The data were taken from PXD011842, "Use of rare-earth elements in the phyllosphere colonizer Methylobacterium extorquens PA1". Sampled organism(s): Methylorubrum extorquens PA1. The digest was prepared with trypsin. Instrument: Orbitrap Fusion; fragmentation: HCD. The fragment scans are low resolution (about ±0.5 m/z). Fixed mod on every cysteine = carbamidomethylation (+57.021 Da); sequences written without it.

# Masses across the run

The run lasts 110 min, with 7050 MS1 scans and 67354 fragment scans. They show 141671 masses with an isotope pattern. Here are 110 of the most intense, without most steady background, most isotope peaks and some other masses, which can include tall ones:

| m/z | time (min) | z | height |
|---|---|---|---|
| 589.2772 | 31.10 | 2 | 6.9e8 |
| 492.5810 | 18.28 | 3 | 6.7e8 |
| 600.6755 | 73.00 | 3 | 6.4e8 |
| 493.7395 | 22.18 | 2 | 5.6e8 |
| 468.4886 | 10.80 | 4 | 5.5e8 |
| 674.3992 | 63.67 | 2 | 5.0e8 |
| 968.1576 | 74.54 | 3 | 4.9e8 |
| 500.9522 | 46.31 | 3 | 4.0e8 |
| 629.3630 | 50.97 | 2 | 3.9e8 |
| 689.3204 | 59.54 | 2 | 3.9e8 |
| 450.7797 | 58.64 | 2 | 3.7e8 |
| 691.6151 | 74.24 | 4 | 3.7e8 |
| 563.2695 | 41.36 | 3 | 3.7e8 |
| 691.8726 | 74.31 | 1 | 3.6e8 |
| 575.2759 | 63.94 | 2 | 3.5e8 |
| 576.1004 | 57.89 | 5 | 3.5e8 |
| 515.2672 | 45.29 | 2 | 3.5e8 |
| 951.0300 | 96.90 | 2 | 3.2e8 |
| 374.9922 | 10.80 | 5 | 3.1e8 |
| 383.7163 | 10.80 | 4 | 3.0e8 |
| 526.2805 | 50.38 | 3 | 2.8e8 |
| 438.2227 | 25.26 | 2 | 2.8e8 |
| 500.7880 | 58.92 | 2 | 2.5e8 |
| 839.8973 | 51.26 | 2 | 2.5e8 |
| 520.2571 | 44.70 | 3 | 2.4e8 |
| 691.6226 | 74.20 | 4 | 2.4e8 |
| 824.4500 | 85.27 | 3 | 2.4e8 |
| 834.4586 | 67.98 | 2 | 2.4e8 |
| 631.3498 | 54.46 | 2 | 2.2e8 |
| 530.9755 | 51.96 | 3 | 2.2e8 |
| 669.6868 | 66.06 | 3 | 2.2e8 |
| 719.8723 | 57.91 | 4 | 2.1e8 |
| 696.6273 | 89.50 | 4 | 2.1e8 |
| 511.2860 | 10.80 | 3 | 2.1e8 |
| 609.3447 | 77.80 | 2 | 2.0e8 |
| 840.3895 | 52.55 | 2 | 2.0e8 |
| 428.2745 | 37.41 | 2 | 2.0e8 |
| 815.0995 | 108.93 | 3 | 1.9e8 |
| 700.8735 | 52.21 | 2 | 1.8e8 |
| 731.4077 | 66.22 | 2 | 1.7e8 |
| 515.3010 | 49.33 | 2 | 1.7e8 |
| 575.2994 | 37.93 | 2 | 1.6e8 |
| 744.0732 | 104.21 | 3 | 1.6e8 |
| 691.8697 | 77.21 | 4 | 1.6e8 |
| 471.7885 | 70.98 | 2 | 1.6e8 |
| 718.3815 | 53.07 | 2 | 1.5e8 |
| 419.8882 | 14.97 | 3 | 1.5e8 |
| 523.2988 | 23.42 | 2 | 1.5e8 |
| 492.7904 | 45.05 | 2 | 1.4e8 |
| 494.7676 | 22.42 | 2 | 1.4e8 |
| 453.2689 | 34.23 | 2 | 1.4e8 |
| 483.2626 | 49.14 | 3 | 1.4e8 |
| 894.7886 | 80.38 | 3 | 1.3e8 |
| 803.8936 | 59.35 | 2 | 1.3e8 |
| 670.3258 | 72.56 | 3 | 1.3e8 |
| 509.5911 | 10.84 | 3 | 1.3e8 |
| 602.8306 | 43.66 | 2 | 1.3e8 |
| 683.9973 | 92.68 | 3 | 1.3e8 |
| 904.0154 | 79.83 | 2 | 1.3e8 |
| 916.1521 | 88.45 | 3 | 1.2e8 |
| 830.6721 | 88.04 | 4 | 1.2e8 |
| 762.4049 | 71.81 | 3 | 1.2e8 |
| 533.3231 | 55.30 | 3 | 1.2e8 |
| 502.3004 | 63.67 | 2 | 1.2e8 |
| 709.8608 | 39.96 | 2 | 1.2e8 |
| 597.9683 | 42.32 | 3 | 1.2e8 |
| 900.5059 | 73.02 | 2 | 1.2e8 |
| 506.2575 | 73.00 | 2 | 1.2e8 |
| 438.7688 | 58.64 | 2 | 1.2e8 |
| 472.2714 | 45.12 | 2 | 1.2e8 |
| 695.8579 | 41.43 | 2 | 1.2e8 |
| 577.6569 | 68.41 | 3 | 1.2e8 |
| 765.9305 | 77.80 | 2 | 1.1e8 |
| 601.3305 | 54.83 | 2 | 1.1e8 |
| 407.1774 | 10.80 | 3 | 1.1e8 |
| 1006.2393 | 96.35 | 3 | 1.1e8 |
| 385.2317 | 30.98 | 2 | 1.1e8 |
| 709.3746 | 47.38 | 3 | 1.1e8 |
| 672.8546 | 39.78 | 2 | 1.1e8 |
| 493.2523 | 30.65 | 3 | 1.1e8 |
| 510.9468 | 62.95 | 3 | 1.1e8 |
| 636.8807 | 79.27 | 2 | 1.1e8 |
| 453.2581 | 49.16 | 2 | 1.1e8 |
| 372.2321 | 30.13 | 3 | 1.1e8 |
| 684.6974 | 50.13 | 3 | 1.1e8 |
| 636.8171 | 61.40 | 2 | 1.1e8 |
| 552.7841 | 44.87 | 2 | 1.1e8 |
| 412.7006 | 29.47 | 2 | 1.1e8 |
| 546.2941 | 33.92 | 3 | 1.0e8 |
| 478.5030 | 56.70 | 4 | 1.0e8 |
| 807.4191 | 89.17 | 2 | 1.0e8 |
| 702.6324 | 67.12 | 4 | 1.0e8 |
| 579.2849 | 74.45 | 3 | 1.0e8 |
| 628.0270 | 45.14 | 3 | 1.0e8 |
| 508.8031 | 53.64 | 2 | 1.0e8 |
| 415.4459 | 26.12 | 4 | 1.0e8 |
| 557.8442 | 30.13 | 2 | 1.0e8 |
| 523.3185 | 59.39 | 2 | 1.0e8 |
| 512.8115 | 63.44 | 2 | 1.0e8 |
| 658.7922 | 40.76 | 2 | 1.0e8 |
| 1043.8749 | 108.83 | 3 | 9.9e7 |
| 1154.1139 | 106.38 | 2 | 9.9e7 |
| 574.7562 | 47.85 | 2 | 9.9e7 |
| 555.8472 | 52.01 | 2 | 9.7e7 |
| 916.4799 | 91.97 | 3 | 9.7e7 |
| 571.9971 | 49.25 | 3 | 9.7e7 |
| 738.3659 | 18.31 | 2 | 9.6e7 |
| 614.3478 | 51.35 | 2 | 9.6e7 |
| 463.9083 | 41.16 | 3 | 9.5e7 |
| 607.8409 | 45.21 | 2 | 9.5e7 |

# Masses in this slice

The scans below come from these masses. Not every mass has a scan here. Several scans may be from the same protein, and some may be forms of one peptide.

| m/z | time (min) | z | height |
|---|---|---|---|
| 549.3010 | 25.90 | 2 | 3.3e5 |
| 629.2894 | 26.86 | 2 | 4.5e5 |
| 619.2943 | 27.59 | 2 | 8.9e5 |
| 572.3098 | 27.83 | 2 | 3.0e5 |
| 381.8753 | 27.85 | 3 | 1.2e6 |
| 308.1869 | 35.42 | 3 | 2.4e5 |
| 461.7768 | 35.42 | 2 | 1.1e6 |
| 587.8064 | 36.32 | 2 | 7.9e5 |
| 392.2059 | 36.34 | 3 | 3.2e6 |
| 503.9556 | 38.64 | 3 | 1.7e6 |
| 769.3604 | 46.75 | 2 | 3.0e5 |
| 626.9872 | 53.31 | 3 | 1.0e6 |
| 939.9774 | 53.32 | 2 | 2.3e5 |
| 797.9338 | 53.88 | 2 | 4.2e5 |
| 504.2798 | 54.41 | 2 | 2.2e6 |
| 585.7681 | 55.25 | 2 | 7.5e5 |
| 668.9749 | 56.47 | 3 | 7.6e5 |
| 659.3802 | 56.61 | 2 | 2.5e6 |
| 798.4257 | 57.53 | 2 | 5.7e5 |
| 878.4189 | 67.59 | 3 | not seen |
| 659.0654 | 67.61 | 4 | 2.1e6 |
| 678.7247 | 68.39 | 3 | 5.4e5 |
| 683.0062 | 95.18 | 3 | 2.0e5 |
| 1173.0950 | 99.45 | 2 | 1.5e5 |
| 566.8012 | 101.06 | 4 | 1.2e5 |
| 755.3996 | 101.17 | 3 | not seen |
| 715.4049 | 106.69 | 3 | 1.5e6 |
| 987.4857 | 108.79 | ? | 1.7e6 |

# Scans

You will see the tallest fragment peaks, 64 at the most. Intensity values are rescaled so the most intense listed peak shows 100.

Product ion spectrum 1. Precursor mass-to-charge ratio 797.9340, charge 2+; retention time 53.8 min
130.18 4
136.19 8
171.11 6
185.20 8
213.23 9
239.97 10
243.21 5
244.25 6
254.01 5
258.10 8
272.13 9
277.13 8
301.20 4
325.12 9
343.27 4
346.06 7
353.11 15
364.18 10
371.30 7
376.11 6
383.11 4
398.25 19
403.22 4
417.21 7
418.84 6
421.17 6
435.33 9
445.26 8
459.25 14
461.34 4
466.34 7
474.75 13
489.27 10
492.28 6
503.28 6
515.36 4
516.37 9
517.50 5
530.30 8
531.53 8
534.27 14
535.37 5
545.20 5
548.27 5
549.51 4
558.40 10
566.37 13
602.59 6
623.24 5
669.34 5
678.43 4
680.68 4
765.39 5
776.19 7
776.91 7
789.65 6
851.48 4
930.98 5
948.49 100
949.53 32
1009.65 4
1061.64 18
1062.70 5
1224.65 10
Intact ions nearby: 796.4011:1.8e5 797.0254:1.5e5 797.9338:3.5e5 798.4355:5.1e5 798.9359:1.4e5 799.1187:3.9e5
Interpretation: VASIYLPNGNPAPGPK
Certainty: near certain
Peaks accounted for:
m/z 130.18: y1-NH3
m/z 136.19: immonium Y
m/z 171.11: b2
m/z 244.25: y2
m/z 258.10: b3
m/z 301.20: y3
m/z 343.27: a4
m/z 353.11: b4-H2O
m/z 371.30: b4
m/z 398.25: y4
m/z 474.75: y10^2
m/z 516.37: b5-H2O
m/z 534.27: b5
m/z 535.37: b5 isotope
m/z 548.27: y6-H2O
m/z 566.37: y6
m/z 669.34: y13^2
m/z 851.48: y9
m/z 948.49: y10
m/z 949.53: y10 isotope
m/z 1061.64: y11
m/z 1062.70: y11 isotope
m/z 1224.65: y12

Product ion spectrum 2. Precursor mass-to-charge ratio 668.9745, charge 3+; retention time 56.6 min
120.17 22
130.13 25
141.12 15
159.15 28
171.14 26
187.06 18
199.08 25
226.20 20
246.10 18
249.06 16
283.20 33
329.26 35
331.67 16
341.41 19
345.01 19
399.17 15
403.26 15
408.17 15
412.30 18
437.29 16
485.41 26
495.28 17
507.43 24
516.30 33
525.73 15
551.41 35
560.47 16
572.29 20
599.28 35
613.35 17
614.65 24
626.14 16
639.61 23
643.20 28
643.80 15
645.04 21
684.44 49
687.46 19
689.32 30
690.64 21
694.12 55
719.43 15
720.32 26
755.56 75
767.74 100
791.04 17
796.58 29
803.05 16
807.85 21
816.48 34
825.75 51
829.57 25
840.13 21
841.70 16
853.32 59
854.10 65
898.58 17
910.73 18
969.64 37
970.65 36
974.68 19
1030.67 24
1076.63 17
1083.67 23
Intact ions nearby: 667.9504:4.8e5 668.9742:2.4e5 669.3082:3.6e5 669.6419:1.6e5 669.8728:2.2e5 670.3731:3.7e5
Interpretation: DALGDFTGQMPGKDGGEPGR
Certainty: near certain
Peaks accounted for:
m/z 120.17: immonium F
m/z 159.15: a2
m/z 187.06: b2
m/z 329.26: y3
m/z 485.41: y10^2
m/z 572.29: y6
m/z 643.80: y13^2
m/z 687.46: y7
m/z 694.12: y14^2
m/z 720.32: b7
m/z 767.74: y15^2
m/z 853.32: y17^2
m/z 969.64: y10

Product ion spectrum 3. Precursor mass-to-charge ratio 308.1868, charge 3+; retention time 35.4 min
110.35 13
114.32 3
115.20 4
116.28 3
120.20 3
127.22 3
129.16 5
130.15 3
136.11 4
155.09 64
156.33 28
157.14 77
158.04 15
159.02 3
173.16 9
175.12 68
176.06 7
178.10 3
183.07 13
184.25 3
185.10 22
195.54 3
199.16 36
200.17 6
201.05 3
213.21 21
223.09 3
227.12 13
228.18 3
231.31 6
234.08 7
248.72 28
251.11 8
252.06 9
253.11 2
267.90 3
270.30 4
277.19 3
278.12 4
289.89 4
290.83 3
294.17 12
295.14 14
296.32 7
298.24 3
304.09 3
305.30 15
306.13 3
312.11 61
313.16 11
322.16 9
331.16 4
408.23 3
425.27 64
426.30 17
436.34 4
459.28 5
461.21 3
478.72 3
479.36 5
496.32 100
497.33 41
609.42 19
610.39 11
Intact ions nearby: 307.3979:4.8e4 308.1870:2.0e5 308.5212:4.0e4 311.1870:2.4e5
Interpretation: EALLALHR
Certainty: near certain
Peaks accounted for:
m/z 157.14: y1-H2O
m/z 173.16: a2
m/z 175.12: y1
m/z 183.07: b2-H2O
m/z 213.21: y3^2
m/z 248.72: y4^2
m/z 294.17: y2-H2O
m/z 295.14: y2-NH3
m/z 305.30: y5^2
m/z 312.11: y2
m/z 408.23: y3-NH3
m/z 425.27: y3
m/z 426.30: y3 isotope
m/z 496.32: y4
m/z 497.33: y4 isotope
m/z 609.42: y5

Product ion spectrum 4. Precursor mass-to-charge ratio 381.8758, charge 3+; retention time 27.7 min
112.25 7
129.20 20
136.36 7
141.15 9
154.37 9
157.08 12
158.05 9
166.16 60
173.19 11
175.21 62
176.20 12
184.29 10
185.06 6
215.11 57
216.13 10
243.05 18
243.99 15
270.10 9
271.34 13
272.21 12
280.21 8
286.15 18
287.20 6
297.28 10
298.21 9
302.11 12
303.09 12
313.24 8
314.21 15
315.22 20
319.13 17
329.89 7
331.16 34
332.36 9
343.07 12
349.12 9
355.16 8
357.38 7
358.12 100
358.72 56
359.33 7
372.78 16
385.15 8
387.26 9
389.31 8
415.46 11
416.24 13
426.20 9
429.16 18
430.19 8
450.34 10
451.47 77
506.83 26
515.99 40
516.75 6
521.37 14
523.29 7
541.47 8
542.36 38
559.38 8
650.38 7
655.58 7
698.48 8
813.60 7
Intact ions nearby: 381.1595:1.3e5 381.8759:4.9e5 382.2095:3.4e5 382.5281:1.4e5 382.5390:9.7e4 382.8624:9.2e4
Interpretation: LEADGVIDRR
Certainty: near certain
Peaks accounted for:
m/z 166.16: y2^2
m/z 175.21: y1
m/z 215.11: a2
m/z 243.05: b2
m/z 280.21: y4^2
m/z 286.15: a3
m/z 313.24: y2-H2O
m/z 314.21: b3 or y2-NH3
m/z 329.89: y5^2
m/z 331.16: y2
m/z 358.12: y6^2
m/z 429.16: b4
m/z 451.47: y8^2
m/z 515.99: y9^2
m/z 559.38: y4
m/z 698.48: b7

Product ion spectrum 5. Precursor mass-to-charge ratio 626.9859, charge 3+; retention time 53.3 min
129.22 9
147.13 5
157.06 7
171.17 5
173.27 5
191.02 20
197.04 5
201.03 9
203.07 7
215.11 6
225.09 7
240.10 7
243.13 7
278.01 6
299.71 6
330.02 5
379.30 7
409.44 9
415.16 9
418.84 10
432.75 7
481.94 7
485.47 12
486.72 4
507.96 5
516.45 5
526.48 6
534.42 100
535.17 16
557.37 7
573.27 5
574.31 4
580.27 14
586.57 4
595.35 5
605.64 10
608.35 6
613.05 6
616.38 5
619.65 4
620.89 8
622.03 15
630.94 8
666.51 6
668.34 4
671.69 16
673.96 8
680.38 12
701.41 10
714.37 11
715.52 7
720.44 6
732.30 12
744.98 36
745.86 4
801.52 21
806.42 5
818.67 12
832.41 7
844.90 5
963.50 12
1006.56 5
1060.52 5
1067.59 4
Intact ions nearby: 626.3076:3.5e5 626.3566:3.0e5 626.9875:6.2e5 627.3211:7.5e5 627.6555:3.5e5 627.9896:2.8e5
Interpretation: GLEKPSDHVPVTVELSDG
Certainty: near certain
Peaks accounted for:
m/z 171.17: b2
m/z 191.02: y2
m/z 278.01: y3
m/z 432.75: b8^2
m/z 580.27: b11^2
m/z 595.35: b6-NH3
m/z 622.03: b12-H2O^2
m/z 630.94: b12^2
m/z 680.38: b13^2
m/z 720.44: y7
m/z 744.98: b14^2
m/z 801.52: b15^2
m/z 844.90: b16^2
m/z 963.50: b9
m/z 1060.52: b10

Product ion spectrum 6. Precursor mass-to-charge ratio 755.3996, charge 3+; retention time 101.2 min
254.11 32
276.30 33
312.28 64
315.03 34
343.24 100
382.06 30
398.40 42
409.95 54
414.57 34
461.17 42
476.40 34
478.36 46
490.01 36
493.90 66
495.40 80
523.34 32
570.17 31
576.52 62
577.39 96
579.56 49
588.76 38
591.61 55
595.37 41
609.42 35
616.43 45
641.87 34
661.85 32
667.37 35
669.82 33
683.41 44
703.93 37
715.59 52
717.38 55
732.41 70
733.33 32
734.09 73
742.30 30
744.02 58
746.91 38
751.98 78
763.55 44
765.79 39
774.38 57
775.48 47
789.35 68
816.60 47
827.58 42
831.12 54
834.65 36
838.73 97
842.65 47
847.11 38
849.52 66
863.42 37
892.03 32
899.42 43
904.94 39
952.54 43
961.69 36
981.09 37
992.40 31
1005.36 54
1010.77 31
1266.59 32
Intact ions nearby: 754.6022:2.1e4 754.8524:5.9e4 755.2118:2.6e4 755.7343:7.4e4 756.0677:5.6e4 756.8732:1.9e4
Interpretation: GGFDLVVLHQVLHYLDDPAR
Certainty: very likely
Peaks accounted for:
m/z 343.24: y3
m/z 732.41: y12^2
m/z 838.73: y14^2
m/z 849.52: y7
m/z 961.69: b17^2

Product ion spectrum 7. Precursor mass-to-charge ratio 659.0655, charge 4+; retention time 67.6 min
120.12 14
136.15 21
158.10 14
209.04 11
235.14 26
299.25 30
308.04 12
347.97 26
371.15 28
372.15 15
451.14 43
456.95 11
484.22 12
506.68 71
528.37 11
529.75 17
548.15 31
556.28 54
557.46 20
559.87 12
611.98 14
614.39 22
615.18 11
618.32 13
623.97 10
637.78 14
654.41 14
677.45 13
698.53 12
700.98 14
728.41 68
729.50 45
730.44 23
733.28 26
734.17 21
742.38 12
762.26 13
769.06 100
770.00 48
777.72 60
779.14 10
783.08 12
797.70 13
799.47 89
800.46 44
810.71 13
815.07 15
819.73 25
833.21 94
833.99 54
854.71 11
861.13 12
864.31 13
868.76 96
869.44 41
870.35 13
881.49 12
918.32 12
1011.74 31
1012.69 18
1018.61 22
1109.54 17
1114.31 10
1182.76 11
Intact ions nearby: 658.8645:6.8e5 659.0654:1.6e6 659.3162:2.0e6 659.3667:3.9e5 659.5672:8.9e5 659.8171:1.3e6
Interpretation: AYLAHPVAMMHADGAQAVANYFER
Certainty: near certain
Peaks accounted for:
m/z 120.12: immonium F
m/z 136.15: immonium Y
m/z 158.10: y1-NH3
m/z 235.14: b2
m/z 451.14: y3
m/z 556.28: b5
m/z 557.46: b5 isotope
m/z 611.98: b11^2
m/z 614.39: y4
m/z 728.41: y5
m/z 733.28: b14^2 or y20-H2O^3
m/z 769.06: b15^2
m/z 777.72: b22^3
m/z 799.47: y6
m/z 800.46: y6 isotope
m/z 833.21: b16^2
m/z 868.76: b17^2
m/z 881.49: y7-NH3
m/z 918.32: b18^2

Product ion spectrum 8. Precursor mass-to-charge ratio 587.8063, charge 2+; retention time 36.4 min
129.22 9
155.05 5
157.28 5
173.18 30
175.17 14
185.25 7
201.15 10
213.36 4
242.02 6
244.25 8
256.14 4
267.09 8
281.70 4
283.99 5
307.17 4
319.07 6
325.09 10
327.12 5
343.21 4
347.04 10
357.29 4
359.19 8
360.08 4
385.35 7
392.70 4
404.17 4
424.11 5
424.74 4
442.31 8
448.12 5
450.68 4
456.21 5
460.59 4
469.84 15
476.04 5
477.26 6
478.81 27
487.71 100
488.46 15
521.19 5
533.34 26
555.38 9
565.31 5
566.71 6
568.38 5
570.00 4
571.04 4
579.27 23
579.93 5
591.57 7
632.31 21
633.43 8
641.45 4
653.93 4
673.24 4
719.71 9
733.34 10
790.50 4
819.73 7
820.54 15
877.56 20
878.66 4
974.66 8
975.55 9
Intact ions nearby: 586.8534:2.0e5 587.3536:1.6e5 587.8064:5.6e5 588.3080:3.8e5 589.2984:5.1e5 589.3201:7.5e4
Interpretation: SLPGSTVSVGDR
Certainty: near certain
Peaks accounted for:
m/z 173.18: a2
m/z 175.17: y1
m/z 201.15: b2
m/z 347.04: y3
m/z 442.31: b5
m/z 478.81: y10-H2O^2
m/z 487.71: y10^2
m/z 533.34: y5
m/z 632.31: y6
m/z 633.43: y6 isotope
m/z 733.34: y7
m/z 820.54: y8
m/z 877.56: y9
m/z 878.66: y9 isotope
m/z 974.66: y10

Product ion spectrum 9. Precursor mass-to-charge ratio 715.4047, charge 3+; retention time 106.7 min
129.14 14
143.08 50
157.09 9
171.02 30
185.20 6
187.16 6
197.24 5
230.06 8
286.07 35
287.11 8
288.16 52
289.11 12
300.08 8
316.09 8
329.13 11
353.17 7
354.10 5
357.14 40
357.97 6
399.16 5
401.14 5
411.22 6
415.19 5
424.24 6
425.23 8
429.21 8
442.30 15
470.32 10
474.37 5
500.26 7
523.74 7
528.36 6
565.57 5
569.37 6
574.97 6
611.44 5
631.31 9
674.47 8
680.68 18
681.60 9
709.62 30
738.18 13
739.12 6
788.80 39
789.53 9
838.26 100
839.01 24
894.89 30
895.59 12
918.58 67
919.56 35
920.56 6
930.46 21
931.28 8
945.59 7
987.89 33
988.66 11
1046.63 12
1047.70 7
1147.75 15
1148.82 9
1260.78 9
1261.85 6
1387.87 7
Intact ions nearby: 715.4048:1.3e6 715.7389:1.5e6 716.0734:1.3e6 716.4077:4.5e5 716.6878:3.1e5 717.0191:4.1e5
Interpretation: GLDAIVTDVLTKPFSLADLR
Certainty: near certain
Peaks accounted for:
m/z 143.08: a2
m/z 157.09: y1-H2O
m/z 171.02: b2
m/z 286.07: b3
m/z 288.16: y2
m/z 329.13: a4
m/z 357.14: b4
m/z 357.97: b4 isotope
m/z 411.22: y7^2
m/z 442.30: a5
m/z 470.32: b5
m/z 474.37: y4
m/z 523.74: y9^2
m/z 631.31: y11^2
m/z 674.47: y6
m/z 680.68: y12^2
m/z 709.62: precursor-H2O^3
m/z 738.18: y13^2
m/z 788.80: y14^2
m/z 838.26: y15^2
m/z 894.89: y16^2
m/z 918.58: y8
m/z 919.56: y8 isotope
m/z 930.46: y17^2
m/z 987.89: y18^2
m/z 1046.63: y9
m/z 1047.70: y9 isotope
m/z 1147.75: y10
m/z 1148.82: y10 isotope
m/z 1260.78: y11
m/z 1261.85: y11 isotope

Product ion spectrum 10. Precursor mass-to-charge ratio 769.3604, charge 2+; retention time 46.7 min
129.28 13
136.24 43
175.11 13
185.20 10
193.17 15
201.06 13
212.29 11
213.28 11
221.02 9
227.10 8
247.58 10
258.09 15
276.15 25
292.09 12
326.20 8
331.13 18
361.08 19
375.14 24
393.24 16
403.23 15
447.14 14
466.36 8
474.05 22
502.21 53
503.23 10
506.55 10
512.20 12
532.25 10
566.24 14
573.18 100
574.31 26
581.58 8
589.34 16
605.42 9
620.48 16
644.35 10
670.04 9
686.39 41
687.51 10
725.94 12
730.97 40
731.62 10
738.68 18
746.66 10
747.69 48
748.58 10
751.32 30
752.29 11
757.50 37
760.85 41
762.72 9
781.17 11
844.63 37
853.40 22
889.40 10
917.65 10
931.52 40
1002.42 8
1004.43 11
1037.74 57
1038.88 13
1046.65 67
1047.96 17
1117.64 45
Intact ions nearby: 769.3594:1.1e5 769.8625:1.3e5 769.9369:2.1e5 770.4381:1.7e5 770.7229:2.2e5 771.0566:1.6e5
Interpretation: EAGYADSSALPDSVR
Certainty: near certain
Peaks accounted for:
m/z 136.24: immonium Y
m/z 175.11: y1
m/z 201.06: b2
m/z 258.09: b3
m/z 361.08: y3
m/z 393.24: a4
m/z 403.23: b4-H2O
m/z 466.36: y9^2
m/z 573.18: y5
m/z 574.31: y5 isotope
m/z 589.34: b6-H2O
m/z 686.39: y6
m/z 687.51: y6 isotope
m/z 757.50: y7
m/z 760.85: precursor-H2O^2
m/z 781.17: b8
m/z 844.63: y8
m/z 931.52: y9
m/z 1046.65: y10
m/z 1117.64: y11

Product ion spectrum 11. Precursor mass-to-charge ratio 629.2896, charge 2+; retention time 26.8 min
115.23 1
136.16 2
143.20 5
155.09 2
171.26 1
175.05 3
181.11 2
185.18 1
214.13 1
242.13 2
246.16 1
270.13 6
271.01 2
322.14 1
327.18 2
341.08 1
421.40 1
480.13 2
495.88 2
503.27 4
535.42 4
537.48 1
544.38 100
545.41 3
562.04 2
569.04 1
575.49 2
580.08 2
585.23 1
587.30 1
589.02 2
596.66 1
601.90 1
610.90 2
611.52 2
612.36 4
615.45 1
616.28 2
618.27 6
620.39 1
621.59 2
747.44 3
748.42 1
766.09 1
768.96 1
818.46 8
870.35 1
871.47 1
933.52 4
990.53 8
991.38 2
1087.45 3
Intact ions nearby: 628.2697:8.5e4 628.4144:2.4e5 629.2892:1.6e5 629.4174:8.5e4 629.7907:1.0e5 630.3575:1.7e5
Interpretation: GLPGDAEDEQAR
Certainty: near certain
Peaks accounted for:
m/z 143.20: a2
m/z 175.05: y1
m/z 503.27: y4
m/z 535.42: y10-H2O^2
m/z 544.38: y10^2
m/z 612.36: a7
m/z 618.27: y5
m/z 747.44: y6
m/z 748.42: y6 isotope
m/z 818.46: y7
m/z 933.52: y8
m/z 990.53: y9
m/z 991.38: y9 isotope
m/z 1087.45: y10

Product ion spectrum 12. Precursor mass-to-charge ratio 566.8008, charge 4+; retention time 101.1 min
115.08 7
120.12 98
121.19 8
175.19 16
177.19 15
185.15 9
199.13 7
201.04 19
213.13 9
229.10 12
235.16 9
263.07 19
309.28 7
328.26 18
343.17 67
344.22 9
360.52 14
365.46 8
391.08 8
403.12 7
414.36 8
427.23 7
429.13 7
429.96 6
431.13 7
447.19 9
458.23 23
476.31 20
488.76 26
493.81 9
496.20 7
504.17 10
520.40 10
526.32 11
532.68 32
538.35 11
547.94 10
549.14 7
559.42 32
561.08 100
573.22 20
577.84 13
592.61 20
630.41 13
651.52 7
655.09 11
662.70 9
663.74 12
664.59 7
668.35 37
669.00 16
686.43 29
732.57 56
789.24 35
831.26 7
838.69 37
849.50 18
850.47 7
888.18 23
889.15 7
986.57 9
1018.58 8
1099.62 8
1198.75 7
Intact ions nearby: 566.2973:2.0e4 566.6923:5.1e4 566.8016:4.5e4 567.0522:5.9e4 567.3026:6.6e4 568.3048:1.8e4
Same neutral mass as scan 6, in a different charge state and at about the same time. Shared peaks include scan 6's y3, y7, y12^2 and y14^2.
Interpretation: GGFDLVVLHQVLHYLDDPAR
Certainty: near certain
Peaks accounted for:
m/z 115.08: b2
m/z 120.12: immonium F
m/z 175.19: y1
m/z 229.10: y2-NH3
m/z 343.17: y3
m/z 458.23: y4
m/z 488.76: y12^3
m/z 493.81: y8^2
m/z 559.42: y14^3
m/z 573.22: y5
m/z 592.61: y15^3
m/z 630.41: y16^3
m/z 655.09: y11-H2O^2
m/z 663.74: y11^2
m/z 668.35: y17^3 or y6-H2O
m/z 686.43: y6
m/z 732.57: y12^2
m/z 789.24: y13^2
m/z 838.69: y14^2
m/z 849.50: y7
m/z 850.47: y7 isotope
m/z 888.18: y15^2
m/z 986.57: y8
m/z 1099.62: y9
m/z 1198.75: y10

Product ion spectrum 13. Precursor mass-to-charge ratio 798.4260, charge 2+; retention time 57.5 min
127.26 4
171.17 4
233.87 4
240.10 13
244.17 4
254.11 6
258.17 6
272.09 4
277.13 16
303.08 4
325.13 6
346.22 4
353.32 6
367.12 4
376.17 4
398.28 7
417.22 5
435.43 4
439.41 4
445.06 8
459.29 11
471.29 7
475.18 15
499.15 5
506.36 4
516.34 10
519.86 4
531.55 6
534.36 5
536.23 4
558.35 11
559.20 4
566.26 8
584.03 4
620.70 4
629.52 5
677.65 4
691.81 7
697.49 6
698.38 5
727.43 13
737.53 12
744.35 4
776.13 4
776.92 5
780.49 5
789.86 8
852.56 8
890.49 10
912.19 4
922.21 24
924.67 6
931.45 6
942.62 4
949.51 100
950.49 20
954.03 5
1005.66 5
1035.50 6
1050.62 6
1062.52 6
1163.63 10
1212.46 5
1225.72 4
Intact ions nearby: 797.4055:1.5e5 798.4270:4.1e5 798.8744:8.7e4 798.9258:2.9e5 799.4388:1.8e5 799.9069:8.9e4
Against scan 1, the neutral mass is about 0.98 Da heavier. The peaks in common include that scan's b2, b3, b5, y2, y4, y6 and y10^2.
Interpretation: VASIYLPN[+0.9840]GNPAPGPK
Certainty: near certain
Peaks accounted for:
m/z 171.17: b2
m/z 240.10: b3-H2O
m/z 244.17: y2
m/z 258.17: b3
m/z 353.32: b4-H2O
m/z 398.28: y4
m/z 475.18: y10^2
m/z 506.36: a5
m/z 516.34: b5-H2O
m/z 534.36: b5
m/z 566.26: y6
m/z 629.52: b6-H2O
m/z 727.43: b7-NH3
m/z 737.53: y8
m/z 744.35: b7
m/z 852.56: y9
m/z 931.45: y10-H2O
m/z 949.51: y10
m/z 950.49: y10 isotope
m/z 1062.52: y11
m/z 1225.72: y12

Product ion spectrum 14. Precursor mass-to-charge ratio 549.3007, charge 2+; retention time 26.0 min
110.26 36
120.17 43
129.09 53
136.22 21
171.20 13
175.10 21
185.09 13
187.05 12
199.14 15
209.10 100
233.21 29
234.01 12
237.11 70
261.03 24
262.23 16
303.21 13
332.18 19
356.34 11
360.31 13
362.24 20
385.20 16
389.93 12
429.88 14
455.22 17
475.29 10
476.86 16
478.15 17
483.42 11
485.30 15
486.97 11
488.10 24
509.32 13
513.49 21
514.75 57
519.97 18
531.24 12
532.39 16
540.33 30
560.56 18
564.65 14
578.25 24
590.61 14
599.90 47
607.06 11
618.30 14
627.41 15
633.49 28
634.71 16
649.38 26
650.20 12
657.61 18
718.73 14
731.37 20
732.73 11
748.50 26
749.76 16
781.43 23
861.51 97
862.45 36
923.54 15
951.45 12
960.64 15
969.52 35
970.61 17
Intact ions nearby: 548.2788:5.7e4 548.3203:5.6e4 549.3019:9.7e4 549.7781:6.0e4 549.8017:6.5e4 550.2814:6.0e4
Interpretation: HVIDLGTGTGK
Certainty: near certain
Peaks accounted for:
m/z 129.09: y1-H2O
m/z 209.10: a2
m/z 237.11: b2
m/z 332.18: b3-H2O
m/z 362.24: y4
m/z 540.33: precursor-H2O^2
m/z 578.25: b5
m/z 633.49: y7
m/z 731.37: y8-NH3
m/z 748.50: y8
m/z 861.51: y9
m/z 862.45: y9 isotope
m/z 951.45: b10
m/z 960.64: y10

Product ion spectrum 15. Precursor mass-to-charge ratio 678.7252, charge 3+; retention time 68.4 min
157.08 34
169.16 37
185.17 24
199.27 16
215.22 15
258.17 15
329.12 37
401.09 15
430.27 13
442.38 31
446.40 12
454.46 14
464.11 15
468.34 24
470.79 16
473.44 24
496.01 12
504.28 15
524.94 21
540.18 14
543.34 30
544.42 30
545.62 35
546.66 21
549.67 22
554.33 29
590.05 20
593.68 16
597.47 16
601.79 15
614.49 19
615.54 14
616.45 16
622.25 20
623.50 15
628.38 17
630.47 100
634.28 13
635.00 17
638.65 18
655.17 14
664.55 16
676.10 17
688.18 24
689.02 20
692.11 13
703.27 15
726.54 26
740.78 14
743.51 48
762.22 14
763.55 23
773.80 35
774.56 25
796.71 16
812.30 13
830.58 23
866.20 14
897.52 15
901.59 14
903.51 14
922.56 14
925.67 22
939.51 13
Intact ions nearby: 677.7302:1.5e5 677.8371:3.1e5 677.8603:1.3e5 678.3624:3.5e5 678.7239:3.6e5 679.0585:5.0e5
Interpretation: ALPAIEKAPEVTALSTLPGR
Certainty: very likely
Peaks accounted for:
m/z 157.08: a2 or y1-H2O
m/z 185.17: b2
m/z 329.12: y3
m/z 442.38: y4
m/z 446.40: b9^2
m/z 543.34: y5
m/z 630.47: y6
m/z 743.51: y7
m/z 897.52: y9-H2O
m/z 925.67: y18^2

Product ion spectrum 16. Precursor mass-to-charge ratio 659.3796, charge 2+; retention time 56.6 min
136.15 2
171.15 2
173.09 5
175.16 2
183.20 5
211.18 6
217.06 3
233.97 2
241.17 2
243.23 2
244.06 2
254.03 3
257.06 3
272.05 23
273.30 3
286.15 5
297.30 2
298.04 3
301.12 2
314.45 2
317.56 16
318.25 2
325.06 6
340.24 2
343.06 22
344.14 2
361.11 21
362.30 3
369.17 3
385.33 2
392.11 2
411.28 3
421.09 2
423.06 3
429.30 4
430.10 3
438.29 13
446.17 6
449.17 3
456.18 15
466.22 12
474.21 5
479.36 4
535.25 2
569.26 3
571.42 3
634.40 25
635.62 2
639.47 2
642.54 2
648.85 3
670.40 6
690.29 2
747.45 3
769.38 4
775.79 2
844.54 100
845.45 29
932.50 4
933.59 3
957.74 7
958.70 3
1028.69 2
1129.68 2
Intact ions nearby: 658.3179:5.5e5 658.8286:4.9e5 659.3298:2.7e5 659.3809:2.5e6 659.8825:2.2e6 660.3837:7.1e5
Interpretation: STTALPLPAPPPR
Certainty: near certain
Peaks accounted for:
m/z 171.15: b2-H2O
m/z 175.16: y1
m/z 254.03: y2-H2O
m/z 272.05: y2 or b3-H2O
m/z 317.56: y6^2
m/z 343.06: b4-H2O
m/z 361.11: b4
m/z 362.30: b4 isotope
m/z 369.17: y3
m/z 446.17: a5
m/z 449.17: y4-NH3
m/z 456.18: b5-H2O
m/z 466.22: y4
m/z 474.21: b5
m/z 479.36: y9^2
m/z 571.42: b6
m/z 634.40: y6
m/z 747.45: y7
m/z 844.54: y8
m/z 845.45: y8 isotope
m/z 957.74: y9
m/z 958.70: y9 isotope
m/z 1129.68: y11

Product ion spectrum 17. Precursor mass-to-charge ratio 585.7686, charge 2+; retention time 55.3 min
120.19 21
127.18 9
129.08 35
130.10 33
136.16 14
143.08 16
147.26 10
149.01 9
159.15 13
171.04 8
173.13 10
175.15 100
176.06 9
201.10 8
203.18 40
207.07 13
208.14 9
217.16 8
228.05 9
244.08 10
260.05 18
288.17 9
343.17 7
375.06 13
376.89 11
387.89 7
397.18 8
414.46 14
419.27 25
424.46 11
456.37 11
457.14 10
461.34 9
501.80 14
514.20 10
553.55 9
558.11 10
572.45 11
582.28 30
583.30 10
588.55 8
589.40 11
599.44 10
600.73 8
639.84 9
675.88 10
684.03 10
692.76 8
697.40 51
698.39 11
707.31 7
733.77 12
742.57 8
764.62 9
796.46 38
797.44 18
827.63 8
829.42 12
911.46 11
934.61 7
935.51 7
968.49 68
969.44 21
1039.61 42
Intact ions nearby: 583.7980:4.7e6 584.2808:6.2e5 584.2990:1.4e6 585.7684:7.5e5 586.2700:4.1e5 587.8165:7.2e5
Interpretation: MAGDVDYMLR
Certainty: near certain
Peaks accounted for:
m/z 136.16: immonium Y
m/z 175.15: y1 or a2
m/z 203.18: b2
m/z 260.05: b3
m/z 288.17: y2
m/z 375.06: b4
m/z 419.27: y3
m/z 456.37: y7^2
m/z 582.28: y4
m/z 583.30: y4 isotope
m/z 589.40: b6
m/z 697.40: y5
m/z 698.39: y5 isotope
m/z 796.46: y6
m/z 797.44: y6 isotope
m/z 911.46: y7
m/z 968.49: y8
m/z 969.44: y8 isotope
m/z 1039.61: y9

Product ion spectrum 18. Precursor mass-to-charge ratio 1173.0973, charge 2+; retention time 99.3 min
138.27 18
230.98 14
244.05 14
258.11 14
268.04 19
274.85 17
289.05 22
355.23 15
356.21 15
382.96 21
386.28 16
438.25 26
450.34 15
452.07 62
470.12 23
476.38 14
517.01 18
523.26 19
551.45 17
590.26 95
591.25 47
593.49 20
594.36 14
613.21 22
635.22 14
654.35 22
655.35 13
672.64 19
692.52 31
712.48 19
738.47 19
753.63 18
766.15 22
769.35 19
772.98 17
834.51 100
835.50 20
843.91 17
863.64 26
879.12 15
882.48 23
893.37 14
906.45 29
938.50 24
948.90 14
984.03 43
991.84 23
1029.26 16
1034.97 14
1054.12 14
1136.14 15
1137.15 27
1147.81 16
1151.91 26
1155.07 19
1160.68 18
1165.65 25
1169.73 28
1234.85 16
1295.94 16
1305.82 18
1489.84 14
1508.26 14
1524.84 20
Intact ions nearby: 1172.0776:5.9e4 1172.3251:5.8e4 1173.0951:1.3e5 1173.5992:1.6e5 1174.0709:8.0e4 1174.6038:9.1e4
Interpretation: DATLSIAAIGEQVGLSQTPCWK
Certainty: toss-up
Peaks accounted for:
m/z 470.12: b5-H2O
m/z 590.26: y4
m/z 591.25: y4 isotope
m/z 654.35: b7-H2O
m/z 906.45: y7
m/z 1489.84: y13

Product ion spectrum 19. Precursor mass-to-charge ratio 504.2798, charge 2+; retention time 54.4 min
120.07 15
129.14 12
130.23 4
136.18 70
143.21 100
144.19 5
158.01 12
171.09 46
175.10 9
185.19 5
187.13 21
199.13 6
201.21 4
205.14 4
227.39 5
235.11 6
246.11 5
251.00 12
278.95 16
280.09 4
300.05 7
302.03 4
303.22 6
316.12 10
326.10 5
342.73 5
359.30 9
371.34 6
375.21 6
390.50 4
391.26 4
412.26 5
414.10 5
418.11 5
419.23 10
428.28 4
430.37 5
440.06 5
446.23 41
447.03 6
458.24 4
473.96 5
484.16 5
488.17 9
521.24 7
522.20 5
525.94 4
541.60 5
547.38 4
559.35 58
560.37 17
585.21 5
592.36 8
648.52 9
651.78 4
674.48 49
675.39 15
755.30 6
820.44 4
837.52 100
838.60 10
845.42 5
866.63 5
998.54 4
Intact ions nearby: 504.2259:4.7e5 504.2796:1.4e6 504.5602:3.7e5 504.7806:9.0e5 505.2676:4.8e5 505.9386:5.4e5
Interpretation: AVYDLSLAR
Certainty: near certain
Peaks accounted for:
m/z 136.18: immonium Y
m/z 143.21: a2
m/z 158.01: y1-NH3
m/z 171.09: b2
m/z 175.10: y1
m/z 246.11: y2
m/z 316.12: b3-H2O
m/z 359.30: y3
m/z 419.23: y7^2
m/z 428.28: y4-H2O
m/z 446.23: y4
m/z 559.35: y5
m/z 560.37: y5 isotope
m/z 674.48: y6
m/z 675.39: y6 isotope
m/z 820.44: y7-NH3
m/z 837.52: y7
m/z 838.60: y7 isotope

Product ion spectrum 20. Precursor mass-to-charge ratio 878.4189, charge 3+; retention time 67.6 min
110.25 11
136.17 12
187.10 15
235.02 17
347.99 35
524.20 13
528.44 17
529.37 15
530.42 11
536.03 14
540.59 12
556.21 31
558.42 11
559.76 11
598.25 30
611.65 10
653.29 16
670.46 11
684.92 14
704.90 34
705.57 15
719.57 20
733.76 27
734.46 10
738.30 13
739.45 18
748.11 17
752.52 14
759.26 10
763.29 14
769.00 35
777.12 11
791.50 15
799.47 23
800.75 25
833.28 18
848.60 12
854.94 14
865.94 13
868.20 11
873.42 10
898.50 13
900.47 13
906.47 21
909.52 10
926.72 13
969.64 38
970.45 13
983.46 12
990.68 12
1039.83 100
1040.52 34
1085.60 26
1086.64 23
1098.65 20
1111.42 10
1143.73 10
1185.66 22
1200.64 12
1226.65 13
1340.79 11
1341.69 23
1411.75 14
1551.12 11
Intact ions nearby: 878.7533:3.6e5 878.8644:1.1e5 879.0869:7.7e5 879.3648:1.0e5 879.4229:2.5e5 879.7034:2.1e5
Same neutral mass as scan 7, at another charge and at about the same time. The peaks in common include scan 7's b2, b5, b11^2, b15^2, b16^2 and y6.
Interpretation: AYLAHPVAMMHADGAQAVANYFER
Certainty: near certain
Peaks accounted for:
m/z 110.25: immonium H
m/z 136.17: immonium Y
m/z 235.02: b2
m/z 347.99: b3
m/z 556.21: b5
m/z 611.65: b11^2
m/z 653.29: b6
m/z 704.90: b13^2
m/z 733.76: b14^2
m/z 734.46: b7-H2O
m/z 752.52: b7
m/z 769.00: b15^2
m/z 799.47: y6
m/z 833.28: b16^2
m/z 854.94: y23^3
m/z 868.20: b17^2
m/z 898.50: y7
m/z 969.64: y8
m/z 970.45: y8 isotope
m/z 1039.83: y19^2
m/z 1085.60: b10
m/z 1143.73: y21^2
m/z 1411.75: y13

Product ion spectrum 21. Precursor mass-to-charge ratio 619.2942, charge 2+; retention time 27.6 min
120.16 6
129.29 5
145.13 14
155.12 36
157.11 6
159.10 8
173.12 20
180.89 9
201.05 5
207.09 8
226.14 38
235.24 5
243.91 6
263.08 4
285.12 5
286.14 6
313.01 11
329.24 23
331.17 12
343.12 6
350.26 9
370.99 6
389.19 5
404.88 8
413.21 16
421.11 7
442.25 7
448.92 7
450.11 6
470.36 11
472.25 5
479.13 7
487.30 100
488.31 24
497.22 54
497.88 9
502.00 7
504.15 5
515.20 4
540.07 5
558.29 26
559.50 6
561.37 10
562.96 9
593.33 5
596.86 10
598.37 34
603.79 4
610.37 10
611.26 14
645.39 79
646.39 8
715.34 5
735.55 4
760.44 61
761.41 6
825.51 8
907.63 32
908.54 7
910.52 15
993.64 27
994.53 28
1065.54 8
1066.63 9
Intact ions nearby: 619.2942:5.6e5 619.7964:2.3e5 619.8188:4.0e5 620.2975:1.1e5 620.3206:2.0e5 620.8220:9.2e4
Interpretation: ATASFDSAPGASR
Certainty: near certain
Peaks accounted for:
m/z 120.16: immonium F
m/z 145.13: a2
m/z 155.12: b2-H2O
m/z 157.11: y1-H2O
m/z 173.12: b2
m/z 226.14: b3-H2O
m/z 331.17: b4
m/z 470.36: y5-NH3
m/z 487.30: y5
m/z 488.31: y5 isotope
m/z 497.88: y10^2
m/z 558.29: y6
m/z 593.33: b6
m/z 610.37: precursor-H2O^2
m/z 645.39: y7
m/z 646.39: y7 isotope
m/z 760.44: y8
m/z 761.41: y8 isotope
m/z 907.63: y9
m/z 908.54: y9 isotope
m/z 994.53: y10
m/z 1065.54: y11

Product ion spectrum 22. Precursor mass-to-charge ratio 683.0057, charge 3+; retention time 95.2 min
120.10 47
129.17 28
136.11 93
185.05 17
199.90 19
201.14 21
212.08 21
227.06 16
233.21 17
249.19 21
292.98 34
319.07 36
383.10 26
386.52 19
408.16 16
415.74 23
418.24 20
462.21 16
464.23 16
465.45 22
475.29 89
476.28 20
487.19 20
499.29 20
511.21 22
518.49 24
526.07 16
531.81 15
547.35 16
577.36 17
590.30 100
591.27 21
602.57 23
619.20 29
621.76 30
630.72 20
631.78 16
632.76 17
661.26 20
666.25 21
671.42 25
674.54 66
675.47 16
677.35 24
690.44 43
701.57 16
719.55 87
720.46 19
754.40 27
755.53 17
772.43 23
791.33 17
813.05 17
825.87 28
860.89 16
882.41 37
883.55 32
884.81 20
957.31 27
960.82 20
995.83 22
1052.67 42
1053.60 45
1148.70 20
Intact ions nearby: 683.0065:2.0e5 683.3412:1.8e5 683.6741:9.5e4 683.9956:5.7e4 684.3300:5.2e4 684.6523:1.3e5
Interpretation: TPIYTLTFDLYEDGVSGR
Certainty: very likely
Peaks accounted for:
m/z 120.10: immonium F
m/z 136.11: immonium Y
m/z 319.07: y3
m/z 418.24: y4
m/z 475.29: y5 or b4
m/z 590.30: y6
m/z 591.27: y6 isotope
m/z 677.35: precursor-H2O^3
m/z 719.55: y7
m/z 720.46: y7 isotope
m/z 772.43: b7-H2O
m/z 882.41: y8
m/z 1052.67: b9

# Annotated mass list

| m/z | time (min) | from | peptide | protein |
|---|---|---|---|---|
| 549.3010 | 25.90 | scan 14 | HVIDLGTGTGK | ArsR family transcriptional regulator (A0AAX3WJE0) |
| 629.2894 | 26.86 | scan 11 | GLPGDAEDEQAR | Exodeoxyribonuclease III (A0A1S1P581) |
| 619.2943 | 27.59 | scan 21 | ATASFDSAPGASR | rlmN |
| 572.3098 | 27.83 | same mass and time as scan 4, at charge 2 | LEADGVIDRR | Transcriptional regulator (A0A1S1P245) |
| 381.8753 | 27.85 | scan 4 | LEADGVIDRR | Transcriptional regulator (A0A1S1P245) |
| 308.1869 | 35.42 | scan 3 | EALLALHR | Nonribosomal peptide synthetase MxaA (A0A1S1NPF9) |
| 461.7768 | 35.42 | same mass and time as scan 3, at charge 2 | EALLALHR | Nonribosomal peptide synthetase MxaA (A0A1S1NPF9) |
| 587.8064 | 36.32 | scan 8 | SLPGSTVSVGDR | Lipoprotein (A0A1P8QVV4) |
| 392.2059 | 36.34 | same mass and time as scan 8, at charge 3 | SLPGSTVSVGDR | Lipoprotein (A0A1P8QVV4) |
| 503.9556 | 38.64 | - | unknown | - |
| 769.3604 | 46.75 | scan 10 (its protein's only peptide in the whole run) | EAGYADSSALPDSVR | Uncharacterized protein (A0A1S1NQS6) (rests on one peptide) |
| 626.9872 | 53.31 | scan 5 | GLEKPSDHVPVTVELSDG | Exodeoxyribonuclease III (A0A1S1P581) |
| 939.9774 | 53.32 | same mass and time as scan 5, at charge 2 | GLEKPSDHVPVTVELSDG | Exodeoxyribonuclease III (A0A1S1P581) |
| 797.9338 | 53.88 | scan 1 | VASIYLPNGNPAPGPK | Exodeoxyribonuclease III (A0A1S1P581) |
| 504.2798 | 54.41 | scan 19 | AVYDLSLAR | Cell envelope integrity EipB family protein (A0AAX3WHH1) |
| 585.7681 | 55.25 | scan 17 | MAGDVDYMLR | Transcriptional regulator (A0A1S1P245) |
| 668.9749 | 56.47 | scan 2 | DALGDFTGQMPGKDGGEPGR | rlmN |
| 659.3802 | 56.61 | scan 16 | STTALPLPAPPPR | Transcriptional regulator (A0A1S1P245) |
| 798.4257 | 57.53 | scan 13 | VASIYLPN[+0.9840]GNPAPGPK | Exodeoxyribonuclease III (A0A1S1P581) |
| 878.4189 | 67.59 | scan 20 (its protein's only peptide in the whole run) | AYLAHPVAMMHADGAQAVANYFER | Uncharacterized protein (A0AAX3WN26) (rests on one peptide) |
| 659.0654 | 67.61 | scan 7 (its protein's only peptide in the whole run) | AYLAHPVAMMHADGAQAVANYFER | Uncharacterized protein (A0AAX3WN26) (rests on one peptide) |
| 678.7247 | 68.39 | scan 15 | ALPAIEKAPEVTALSTLPGR | rlmN |
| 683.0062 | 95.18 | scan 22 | TPIYTLTFDLYEDGVSGR | Cell envelope integrity EipB family protein (A0AAX3WHH1) |
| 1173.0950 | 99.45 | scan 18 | DATLSIAAIGEQVGLSQTPCWK (uncertain) | Transcriptional regulator (A0A1S1P245), if the peptide is right |
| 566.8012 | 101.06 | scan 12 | GGFDLVVLHQVLHYLDDPAR | ArsR family transcriptional regulator (A0AAX3WJE0) |
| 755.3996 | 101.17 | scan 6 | GGFDLVVLHQVLHYLDDPAR | ArsR family transcriptional regulator (A0AAX3WJE0) |
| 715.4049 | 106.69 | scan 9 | GLDAIVTDVLTKPFSLADLR | Response regulator (A0A1S1P7C4) |
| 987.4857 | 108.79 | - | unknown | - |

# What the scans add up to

- Scans 1, 5, 11 and 13: 3 peptides of Exodeoxyribonuclease III (BK022_16790, A0A1S1P581, Methylorubrum extorquens). These scans cover residues 81-92, 108-123 and 247-264 of its 264 residues.
- Scans 2, 15 and 21: 3 peptides of Dual-specificity RNA methyltransferase RlmN (rlmN, A9W383, Methylorubrum extorquens). These scans cover residues 2-34 and 188-207 of its 425 residues.
- Scans 4, 16 and 17: 3 peptides of Transcriptional regulator (BK022_20520, A0A1S1P245, Methylorubrum extorquens). These scans cover residues 41-50, 98-107 and 143-155 of its 167 residues. Scan 18 may belong here too.
- Scans 6, 12 and 14: 2 peptides of ArsR family transcriptional regulator (KEC54_09185, A0AAX3WJE0, Methylorubrum extorquens). These scans cover residues 166-176 and 228-247 of its 349 residues.
- Scans 19 and 22: 2 peptides of Cell envelope integrity EipB family protein (KEC54_26970, A0AAX3WHH1, Methylorubrum extorquens). These scans cover residues 41-49 and 239-256 of its 288 residues.